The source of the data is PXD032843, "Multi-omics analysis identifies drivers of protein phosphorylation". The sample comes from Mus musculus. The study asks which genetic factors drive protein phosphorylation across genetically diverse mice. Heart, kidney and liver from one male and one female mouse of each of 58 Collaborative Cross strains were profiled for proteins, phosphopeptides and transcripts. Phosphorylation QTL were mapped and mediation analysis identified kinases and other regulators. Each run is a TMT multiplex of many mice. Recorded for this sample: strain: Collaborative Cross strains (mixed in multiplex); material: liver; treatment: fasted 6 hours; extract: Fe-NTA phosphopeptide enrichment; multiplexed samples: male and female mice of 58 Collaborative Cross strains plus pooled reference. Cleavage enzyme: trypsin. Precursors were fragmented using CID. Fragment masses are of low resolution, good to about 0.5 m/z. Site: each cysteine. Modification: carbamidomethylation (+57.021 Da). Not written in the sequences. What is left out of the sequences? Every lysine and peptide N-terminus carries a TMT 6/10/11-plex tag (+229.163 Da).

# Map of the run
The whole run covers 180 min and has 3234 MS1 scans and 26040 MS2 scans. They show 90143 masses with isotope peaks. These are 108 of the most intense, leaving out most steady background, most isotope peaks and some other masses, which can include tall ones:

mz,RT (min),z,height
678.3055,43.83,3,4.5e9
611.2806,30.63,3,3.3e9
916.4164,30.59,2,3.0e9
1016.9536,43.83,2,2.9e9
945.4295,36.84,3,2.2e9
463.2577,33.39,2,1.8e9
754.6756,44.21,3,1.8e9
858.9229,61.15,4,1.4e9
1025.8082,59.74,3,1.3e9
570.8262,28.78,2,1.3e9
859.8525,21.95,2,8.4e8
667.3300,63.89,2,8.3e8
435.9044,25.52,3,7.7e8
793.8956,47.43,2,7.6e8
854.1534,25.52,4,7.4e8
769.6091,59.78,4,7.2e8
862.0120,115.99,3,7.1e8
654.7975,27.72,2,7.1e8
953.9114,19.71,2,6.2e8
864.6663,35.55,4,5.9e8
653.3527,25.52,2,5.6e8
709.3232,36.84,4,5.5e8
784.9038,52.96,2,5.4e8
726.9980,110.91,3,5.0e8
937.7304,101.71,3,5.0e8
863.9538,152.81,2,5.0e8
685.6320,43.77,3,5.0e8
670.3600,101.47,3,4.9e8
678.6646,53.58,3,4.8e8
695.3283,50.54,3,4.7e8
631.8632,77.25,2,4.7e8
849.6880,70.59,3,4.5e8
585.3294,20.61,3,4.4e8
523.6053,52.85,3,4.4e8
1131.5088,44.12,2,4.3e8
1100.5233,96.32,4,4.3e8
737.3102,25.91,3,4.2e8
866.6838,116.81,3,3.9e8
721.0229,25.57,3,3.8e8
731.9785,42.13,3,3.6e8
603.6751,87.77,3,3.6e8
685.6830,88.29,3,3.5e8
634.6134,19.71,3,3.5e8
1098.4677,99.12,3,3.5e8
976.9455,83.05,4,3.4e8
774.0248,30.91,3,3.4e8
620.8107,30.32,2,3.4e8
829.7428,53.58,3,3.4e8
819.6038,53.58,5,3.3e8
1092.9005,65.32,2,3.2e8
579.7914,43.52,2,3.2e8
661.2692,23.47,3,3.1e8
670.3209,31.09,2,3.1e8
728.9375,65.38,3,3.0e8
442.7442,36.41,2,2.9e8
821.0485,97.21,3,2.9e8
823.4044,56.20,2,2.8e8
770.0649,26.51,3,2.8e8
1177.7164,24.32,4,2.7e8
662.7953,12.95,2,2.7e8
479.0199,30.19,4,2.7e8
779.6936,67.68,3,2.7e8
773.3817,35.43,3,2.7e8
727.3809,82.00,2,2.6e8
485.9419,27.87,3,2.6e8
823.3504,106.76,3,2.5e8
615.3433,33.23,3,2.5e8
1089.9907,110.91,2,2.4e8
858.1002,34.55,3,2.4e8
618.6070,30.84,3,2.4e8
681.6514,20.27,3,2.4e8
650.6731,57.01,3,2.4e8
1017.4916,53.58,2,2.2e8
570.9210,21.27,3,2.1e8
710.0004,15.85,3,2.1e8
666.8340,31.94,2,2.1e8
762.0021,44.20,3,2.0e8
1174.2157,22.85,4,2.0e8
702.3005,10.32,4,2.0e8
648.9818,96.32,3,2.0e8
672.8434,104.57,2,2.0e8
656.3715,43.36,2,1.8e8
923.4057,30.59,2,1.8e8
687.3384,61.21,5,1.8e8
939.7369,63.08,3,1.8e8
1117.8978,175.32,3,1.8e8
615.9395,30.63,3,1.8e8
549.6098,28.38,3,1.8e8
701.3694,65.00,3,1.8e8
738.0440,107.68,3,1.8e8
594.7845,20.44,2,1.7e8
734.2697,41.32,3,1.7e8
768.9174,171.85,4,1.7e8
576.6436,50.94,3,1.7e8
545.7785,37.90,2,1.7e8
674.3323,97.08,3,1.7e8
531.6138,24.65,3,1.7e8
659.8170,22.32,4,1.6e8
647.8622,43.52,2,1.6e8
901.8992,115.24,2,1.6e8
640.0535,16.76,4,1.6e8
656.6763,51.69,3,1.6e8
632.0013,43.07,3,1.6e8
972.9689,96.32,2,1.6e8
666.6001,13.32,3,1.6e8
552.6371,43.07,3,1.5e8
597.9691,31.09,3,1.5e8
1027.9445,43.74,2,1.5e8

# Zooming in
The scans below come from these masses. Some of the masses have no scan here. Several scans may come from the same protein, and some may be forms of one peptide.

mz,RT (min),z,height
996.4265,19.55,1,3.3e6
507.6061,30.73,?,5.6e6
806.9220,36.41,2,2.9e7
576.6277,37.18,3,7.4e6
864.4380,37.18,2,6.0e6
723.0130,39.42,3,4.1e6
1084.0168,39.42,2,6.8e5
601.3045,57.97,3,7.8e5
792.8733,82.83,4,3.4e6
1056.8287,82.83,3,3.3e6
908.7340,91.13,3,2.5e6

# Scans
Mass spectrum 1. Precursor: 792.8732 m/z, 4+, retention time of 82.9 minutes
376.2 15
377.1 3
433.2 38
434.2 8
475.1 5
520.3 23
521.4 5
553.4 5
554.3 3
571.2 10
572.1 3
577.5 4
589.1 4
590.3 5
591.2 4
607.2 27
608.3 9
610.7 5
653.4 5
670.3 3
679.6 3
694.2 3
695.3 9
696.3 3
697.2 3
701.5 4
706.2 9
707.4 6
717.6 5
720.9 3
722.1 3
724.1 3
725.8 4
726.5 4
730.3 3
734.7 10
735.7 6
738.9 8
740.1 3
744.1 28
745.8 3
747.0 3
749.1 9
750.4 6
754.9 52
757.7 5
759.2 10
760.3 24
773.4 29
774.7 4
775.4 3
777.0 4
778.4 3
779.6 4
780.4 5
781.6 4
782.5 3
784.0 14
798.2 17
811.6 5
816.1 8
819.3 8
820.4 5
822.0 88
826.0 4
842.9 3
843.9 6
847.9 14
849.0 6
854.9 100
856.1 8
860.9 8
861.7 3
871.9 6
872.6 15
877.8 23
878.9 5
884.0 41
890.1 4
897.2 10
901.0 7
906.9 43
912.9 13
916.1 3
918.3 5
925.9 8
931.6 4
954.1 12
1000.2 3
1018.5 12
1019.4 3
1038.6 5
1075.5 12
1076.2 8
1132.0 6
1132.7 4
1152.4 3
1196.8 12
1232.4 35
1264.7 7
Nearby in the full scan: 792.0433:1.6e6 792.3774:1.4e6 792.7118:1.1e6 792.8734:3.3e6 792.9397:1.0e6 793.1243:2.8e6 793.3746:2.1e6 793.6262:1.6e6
Fragment matches:
ion	m/z
y1	376.2
y1 isotope	377.1
y2	433.2
y2 isotope	434.2
y3	520.3
y3 isotope	521.4
y4	607.2
y4 isotope	608.3
y5	706.2
y6-NH3	760.3
b12 2+	954.1
b13 2+	1018.5
b14 2+ or a5	1075.5
b16 2+	1196.8
b17 2+ or b18-H3PO4 2+	1232.4
Shortlist:
1) SKFDS(ph)DEEDEDAENLEAVSSGK (medium)
2) S(ph)KFDSDEEDEDAENLEAVSSGK (very low)
The site of the modification is ambiguous.
Source protein: Arginine/serine-rich protein PNISR (Pnisr, A2AJT4)

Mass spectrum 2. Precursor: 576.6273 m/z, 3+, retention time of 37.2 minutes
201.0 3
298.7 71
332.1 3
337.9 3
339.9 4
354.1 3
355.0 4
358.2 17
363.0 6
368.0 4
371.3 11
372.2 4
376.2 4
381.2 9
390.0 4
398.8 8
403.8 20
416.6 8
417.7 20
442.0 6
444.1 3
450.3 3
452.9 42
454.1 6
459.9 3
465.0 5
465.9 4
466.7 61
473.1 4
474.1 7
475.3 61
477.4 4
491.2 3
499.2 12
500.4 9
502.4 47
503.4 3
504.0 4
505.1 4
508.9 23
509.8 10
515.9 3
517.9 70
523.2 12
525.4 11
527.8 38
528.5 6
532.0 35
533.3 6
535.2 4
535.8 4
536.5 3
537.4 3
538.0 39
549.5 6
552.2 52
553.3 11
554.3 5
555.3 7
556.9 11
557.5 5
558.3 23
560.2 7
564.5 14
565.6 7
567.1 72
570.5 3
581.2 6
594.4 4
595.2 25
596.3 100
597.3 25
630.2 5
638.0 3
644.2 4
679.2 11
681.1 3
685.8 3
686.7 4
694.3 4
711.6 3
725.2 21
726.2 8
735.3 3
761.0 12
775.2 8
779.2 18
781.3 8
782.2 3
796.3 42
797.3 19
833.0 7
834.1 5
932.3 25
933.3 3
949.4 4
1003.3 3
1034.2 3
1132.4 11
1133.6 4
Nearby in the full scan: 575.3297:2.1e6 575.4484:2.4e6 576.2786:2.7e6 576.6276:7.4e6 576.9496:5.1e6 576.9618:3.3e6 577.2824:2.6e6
Fragment matches:
ion	m/z
y6 2+	298.7
b1	358.2
y8 2+	398.8
b7-H3PO4 2+	417.7
b7 2+	466.7
y5	499.2
b8 2+	502.4
b9-H3PO4 2+	517.9
y11 2+	525.4
b9 2+	567.1
b4-H3PO4	581.2
b11-H3PO4 2+	595.2
y6	596.3
y6 isotope	597.3
b12-H3PO4 2+	630.2
b4 or b12 2+	679.2
y14 2+	685.8
y7	725.2
y7 isotope	726.2
b6-H3PO4	735.3
y8	796.3
y8 isotope	797.3
b7	932.3
b7 isotope	933.3
b8	1003.3
b9	1132.4
b9 isotope	1133.6
Shortlist:
1) QPGS(ph)PGVAEPGAPVR (high)
Source protein: Solute carrier family 35 (UDP-N-acetylglucosamine (UDP-GlcNAc) transporter), member 3 (Slc35a3, E9Q3V2)

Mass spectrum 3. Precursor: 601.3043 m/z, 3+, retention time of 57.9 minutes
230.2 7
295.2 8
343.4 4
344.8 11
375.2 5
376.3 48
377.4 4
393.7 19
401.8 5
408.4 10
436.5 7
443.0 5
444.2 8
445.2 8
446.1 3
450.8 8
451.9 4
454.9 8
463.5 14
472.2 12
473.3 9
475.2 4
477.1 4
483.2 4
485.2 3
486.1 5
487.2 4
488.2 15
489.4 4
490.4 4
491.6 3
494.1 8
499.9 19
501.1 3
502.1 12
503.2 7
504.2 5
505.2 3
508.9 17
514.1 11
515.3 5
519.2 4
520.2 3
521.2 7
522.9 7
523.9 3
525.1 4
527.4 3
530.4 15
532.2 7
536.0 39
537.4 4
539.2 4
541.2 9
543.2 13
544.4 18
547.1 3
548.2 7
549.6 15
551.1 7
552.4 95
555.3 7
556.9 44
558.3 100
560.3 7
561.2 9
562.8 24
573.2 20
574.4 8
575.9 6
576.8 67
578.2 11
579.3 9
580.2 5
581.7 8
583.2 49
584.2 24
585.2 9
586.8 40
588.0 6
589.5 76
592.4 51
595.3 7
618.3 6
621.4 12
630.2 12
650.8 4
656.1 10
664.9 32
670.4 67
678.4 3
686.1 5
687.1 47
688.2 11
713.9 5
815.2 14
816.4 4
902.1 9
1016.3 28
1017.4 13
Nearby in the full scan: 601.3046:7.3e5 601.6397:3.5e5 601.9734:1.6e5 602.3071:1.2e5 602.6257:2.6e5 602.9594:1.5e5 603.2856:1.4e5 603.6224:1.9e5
Fragment matches:
ion	m/z
y1	376.3
y1 isotope	377.4
y5 2+	393.7
a2	444.2
b2	472.2
y7 2+	494.1
b7 2+	508.9
y3-H3PO4	532.2
a3	543.2
b8 2+	558.3
b9 2+	586.8
b10-H3PO4 2+	621.4
y3	630.2
b11-H3PO4 2+	664.9
b10 2+	670.4
b4	686.1
y4	687.1
b5	815.2
b6	902.1
b7	1016.3
b7 isotope	1017.4
Shortlist:
1) IEVDESNVGS(ph)SK (medium)
2) IEVDESNVGSS(ph)K (very low)
The site of the modification is ambiguous.
Source protein: Zinc fingers and homeoboxes protein 1 (Zhx1, P70121)

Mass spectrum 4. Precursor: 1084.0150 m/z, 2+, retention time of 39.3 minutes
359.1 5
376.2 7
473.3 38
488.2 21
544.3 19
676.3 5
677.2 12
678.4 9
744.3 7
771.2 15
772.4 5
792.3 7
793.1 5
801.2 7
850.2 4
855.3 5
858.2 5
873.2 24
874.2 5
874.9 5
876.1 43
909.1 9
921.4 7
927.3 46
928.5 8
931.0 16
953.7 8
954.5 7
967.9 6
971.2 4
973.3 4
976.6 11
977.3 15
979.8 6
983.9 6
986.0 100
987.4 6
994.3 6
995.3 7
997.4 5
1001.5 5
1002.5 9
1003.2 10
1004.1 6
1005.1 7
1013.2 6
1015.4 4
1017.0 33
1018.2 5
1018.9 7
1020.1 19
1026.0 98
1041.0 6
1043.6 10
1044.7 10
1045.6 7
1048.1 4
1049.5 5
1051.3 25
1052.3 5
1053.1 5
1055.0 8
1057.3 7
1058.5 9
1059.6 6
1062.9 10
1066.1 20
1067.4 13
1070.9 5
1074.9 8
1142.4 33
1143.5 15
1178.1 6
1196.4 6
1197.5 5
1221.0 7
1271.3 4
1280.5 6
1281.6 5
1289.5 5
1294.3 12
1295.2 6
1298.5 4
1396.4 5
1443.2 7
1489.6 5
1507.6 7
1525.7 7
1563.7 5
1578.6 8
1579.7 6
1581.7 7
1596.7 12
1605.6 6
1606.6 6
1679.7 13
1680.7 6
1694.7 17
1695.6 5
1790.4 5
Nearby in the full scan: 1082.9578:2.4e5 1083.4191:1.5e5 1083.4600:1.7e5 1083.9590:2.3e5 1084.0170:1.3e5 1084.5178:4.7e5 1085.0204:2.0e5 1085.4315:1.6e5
Fragment matches:
ion	m/z
y1	376.2
y2	473.3
b2	488.2
y3	544.3
y5	744.3
b5	771.2
b5 isotope	772.4
b6	858.2
y6	873.2
y6 isotope	874.2
b7-H3PO4	927.3
b7-H3PO4 isotope	928.5
a7	997.4
y9	1142.4
y9 isotope	1143.5
b10-H3PO4	1196.4
b10-H3PO4 isotope	1197.5
b10	1294.3
b10 isotope	1295.2
y11-H3PO4	1298.5
y11	1396.4
y12-H2O	1507.6
y14-H3PO4	1581.7
b14-H3PO4	1596.7
b13-H2O	1605.6
b13-H2O isotope	1606.6
y14	1679.7
y14 isotope	1680.7
b14	1694.7
b14 isotope	1695.6
Shortlist:
1) EEPGESS(ph)PGDETVAPK (fairly high)
2) EEPGES(ph)SPGDETVAPK (very low)
The site of the modification is ambiguous.
Source protein: Zinc fingers and homeoboxes protein 1 (Zhx1, P70121)

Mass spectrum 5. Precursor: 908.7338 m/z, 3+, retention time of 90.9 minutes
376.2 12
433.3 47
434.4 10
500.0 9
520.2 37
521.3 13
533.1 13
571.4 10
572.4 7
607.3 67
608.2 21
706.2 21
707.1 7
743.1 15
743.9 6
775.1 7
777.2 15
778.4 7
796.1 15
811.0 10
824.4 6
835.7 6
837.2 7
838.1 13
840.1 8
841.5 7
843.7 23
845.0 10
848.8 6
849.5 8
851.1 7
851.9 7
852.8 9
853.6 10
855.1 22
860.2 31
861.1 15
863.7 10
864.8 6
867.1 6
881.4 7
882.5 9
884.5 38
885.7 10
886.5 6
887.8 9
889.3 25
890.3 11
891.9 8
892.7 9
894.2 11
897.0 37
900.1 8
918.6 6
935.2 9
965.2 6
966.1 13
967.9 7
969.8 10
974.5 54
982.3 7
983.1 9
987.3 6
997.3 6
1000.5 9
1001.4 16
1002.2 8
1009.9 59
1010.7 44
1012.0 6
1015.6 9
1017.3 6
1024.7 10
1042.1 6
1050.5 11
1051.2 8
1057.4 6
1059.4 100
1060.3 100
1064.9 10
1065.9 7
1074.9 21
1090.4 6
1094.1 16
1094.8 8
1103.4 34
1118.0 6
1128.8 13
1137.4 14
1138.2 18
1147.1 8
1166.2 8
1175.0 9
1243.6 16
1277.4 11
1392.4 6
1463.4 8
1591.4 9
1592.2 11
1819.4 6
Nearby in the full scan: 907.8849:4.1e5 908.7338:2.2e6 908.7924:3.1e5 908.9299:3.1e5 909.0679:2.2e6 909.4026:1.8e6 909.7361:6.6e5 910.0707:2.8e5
Fragment matches:
ion	m/z
y1	376.2
y2	433.3
y2 isotope	434.4
y3	520.2
y3 isotope	521.3
y4	607.3
y4 isotope	608.2
y5	706.2
y5 isotope	707.1
y6	777.2
y6 isotope	778.4
b11 2+	796.1
b12 2+	853.6
y7-NH3	889.3
y7-NH3 isotope	890.3
b14-H2O 2+	965.2
b14 2+	974.5
b15 2+	1009.9
b16-H2O 2+	1050.5
b16 2+	1059.4
b17 2+	1103.4
b18-H2O 2+	1137.4
b11	1591.4
Shortlist:
1) FDS(ph)DEEDEDAENLEAVSSGK (fairly high)
Source protein: Arginine/serine-rich protein PNISR (Pnisr, A2AJT4)

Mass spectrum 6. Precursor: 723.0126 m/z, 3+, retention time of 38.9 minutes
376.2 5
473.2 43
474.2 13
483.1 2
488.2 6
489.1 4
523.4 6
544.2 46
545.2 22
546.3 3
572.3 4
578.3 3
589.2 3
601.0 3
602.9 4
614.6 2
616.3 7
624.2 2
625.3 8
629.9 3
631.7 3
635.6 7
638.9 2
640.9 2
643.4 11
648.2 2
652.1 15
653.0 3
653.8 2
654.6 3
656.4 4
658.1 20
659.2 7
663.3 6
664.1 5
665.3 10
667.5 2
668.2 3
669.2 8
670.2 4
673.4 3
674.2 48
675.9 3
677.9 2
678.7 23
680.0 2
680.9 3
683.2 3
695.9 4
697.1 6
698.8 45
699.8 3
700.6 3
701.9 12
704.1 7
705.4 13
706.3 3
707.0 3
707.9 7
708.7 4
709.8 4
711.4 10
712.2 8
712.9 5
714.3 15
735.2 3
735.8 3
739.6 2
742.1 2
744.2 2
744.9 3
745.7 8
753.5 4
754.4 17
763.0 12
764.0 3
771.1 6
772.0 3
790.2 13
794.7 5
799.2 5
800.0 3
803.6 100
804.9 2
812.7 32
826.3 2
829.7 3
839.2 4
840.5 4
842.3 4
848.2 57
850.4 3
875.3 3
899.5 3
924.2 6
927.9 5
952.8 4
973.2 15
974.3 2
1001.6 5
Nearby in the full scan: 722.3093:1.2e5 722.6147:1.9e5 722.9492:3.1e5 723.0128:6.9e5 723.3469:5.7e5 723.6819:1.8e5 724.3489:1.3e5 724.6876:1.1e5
The same neutral mass as scan 4, in a different charge state and at about the same time. The peaks in common include that scan's b2, y1, y2 and y3.
Fragment matches:
ion	m/z
y1	376.2
y2	473.2
y2 isotope	474.2
b2	488.2
y3	544.2
y3 isotope	545.2
y4	643.4
y11 2+	698.8
b13-H2O 2+	803.6
b13 2+	812.7
b14 2+	848.2
Shortlist:
1) EEPGESS(ph)PGDETVAPK (medium)
2) EEPGES(ph)SPGDETVAPK (very low)
The site of the modification is ambiguous.
Source protein: Zinc fingers and homeoboxes protein 1 (Zhx1, P70121)

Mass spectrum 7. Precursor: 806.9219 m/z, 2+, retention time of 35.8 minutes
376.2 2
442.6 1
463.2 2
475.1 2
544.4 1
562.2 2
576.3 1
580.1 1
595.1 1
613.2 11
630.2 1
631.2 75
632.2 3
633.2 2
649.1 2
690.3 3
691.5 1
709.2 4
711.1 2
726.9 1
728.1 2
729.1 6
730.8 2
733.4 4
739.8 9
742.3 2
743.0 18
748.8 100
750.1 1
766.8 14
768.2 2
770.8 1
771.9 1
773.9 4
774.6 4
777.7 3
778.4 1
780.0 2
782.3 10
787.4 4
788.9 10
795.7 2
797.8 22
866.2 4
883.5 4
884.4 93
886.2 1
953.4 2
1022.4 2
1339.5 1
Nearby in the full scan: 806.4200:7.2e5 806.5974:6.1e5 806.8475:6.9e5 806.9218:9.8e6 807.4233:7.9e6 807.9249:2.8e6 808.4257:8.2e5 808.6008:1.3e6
Fragment matches:
ion	m/z
y1	376.2
y2	463.2
b3	475.1
b4	562.2
y3	576.3
y10 2+	613.2
b5-H3PO4	631.2
b5-H3PO4 isotope	632.2
y5	690.3
b5-H2O	711.1
b5	729.1
y6	787.4
parent-H2O 2+	797.8
y7	884.4
y8-H3PO4	953.4
Shortlist:
1) TGSSS(ph)PPGGLSK (fairly high)
Source protein: Paxillin (Pxn, Q8VI36)

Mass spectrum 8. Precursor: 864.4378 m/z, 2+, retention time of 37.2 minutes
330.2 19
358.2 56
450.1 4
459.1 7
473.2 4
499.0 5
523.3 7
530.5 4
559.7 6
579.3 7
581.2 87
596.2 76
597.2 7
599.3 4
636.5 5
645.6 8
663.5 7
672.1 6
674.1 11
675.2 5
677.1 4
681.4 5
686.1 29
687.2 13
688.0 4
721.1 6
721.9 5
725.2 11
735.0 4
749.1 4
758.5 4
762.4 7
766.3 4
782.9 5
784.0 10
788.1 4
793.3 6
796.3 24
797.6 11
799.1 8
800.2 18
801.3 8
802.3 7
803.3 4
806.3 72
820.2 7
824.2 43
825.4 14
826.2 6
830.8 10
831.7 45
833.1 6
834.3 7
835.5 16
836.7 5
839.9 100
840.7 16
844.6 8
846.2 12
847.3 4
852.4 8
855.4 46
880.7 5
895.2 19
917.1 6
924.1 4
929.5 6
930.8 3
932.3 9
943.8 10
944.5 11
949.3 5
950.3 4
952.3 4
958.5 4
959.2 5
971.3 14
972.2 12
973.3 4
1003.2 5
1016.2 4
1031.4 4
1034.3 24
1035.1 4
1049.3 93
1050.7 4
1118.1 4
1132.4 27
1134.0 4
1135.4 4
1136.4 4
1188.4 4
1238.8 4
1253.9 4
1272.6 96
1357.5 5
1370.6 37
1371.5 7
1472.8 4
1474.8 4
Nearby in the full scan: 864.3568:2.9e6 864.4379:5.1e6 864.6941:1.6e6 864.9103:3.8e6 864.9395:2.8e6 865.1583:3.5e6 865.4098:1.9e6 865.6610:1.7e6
The same neutral mass as scan 2, in a different charge state and at about the same time. The peaks in common include that scan's b1, b7, b9, y6, y7, y8 and y14 2+.
Fragment matches:
ion	m/z
a1	330.2
b1	358.2
y12-H3PO4 2+	559.7
b4-H3PO4	581.2
y6	596.2
y6 isotope	597.2
y14 2+	686.1
y7	725.2
y8	796.3
b7-H3PO4	834.3
parent-H2O 2+	855.4
b7	932.3
y11	1049.3
b9	1132.4
y14-H3PO4	1272.6
b12	1357.5
y14	1370.6
y14 isotope	1371.5
Shortlist:
1) QPGS(ph)PGVAEPGAPVR (high)
Source protein: Solute carrier family 35 (UDP-N-acetylglucosamine (UDP-GlcNAc) transporter), member 3 (Slc35a3, E9Q3V2)

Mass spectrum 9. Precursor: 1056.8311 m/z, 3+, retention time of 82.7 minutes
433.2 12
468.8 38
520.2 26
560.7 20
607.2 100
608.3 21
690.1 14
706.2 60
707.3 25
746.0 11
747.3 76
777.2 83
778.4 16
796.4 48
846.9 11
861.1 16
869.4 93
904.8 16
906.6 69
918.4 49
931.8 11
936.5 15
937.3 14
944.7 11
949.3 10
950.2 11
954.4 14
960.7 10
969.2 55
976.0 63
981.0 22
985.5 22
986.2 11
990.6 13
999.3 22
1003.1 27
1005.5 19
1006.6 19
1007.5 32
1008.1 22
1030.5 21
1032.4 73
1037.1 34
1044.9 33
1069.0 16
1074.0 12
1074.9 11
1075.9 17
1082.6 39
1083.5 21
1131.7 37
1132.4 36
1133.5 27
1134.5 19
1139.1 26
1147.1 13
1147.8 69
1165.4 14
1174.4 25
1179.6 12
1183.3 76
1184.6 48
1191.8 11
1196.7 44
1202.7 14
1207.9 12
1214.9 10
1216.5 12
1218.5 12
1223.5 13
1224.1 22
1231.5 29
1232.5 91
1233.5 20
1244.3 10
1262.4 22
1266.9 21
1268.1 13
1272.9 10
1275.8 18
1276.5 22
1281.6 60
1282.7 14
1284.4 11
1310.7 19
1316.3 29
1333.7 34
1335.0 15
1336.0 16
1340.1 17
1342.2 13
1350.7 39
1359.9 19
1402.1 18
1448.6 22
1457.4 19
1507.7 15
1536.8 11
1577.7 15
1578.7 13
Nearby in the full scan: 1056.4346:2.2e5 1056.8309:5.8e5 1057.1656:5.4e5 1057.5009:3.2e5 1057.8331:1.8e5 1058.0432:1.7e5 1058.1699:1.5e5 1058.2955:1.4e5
Compared with scan 5, the neutral mass is about 444.29 Da heavier. The peaks in common include scan 5's y2, y3, y4, y5 and y6. Moved by the same mass, divided by the ion's charge: scan 5's b14 2+ to 1196.7 (b16 2+ here), b16 2+ to 1281.6 (b18 2+ here).
Fragment matches:
ion	m/z
y2	433.2
y3	520.2
b6-H3PO4 2+	560.7
y4	607.2
y4 isotope	608.3
y5	706.2
y5 isotope	707.3
b9-H3PO4 2+	747.3
y6	777.2
y6 isotope	778.4
b9 2+	796.4
y14 2+	846.9
b11-H3PO4 2+	869.4
b12-H3PO4 2+	904.8
y7	906.6
b11 2+ or b4-H3PO4	918.4
b13-H3PO4 2+	969.2
y16 2+	976.0
b4-NH3	999.3
b5-H3PO4	1005.5
b15 2+	1131.7
b16-H3PO4 2+	1147.8
b17-H3PO4 2+	1183.3
b16 2+	1196.7
y20 2+	1207.9
b6	1218.5
y10	1262.4
b18 2+	1281.6
y11	1333.7
y12	1448.6
y13	1577.7
y13 isotope	1578.7
Shortlist:
1) S(ph)KFDSDEEDEDAENLEAVSSGK (low)
2) SKFDS(ph)DEEDEDAENLEAVSSGK (low)
The site of the modification is ambiguous.
Source protein: Arginine/serine-rich protein PNISR (Pnisr, A2AJT4)

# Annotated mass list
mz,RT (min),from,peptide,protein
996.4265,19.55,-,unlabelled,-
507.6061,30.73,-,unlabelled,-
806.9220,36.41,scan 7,TGSSS(ph)PPGGLSK,Pxn
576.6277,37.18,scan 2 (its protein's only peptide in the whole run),QPGS(ph)PGVAEPGAPVR,Slc35a3 (rests on one peptide)
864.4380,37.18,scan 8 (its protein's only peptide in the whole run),QPGS(ph)PGVAEPGAPVR,Slc35a3 (rests on one peptide)
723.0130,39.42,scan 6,EEPGESS(ph)PGDETVAPK (site uncertain),Zhx1
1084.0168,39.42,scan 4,EEPGESS(ph)PGDETVAPK (site uncertain),Zhx1
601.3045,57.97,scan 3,IEVDESNVGS(ph)SK (site uncertain),Zhx1
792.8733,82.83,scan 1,SKFDS(ph)DEEDEDAENLEAVSSGK (site uncertain),Pnisr
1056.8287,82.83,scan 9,S(ph)KFDSDEEDEDAENLEAVSSGK (site uncertain),Pnisr
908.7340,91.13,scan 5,FDS(ph)DEEDEDAENLEAVSSGK,Pnisr

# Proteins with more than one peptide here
- Scans 1, 5 and 9: 2 peptides of Arginine/serine-rich protein PNISR (Pnisr, A2AJT4). These scans cover residues 286-307 of its 805 residues.
- Scans 3, 4 and 6: 2 peptides of Zinc fingers and homeoboxes protein 1 (Zhx1, P70121). These scans cover residues 630-657 of its 873 residues.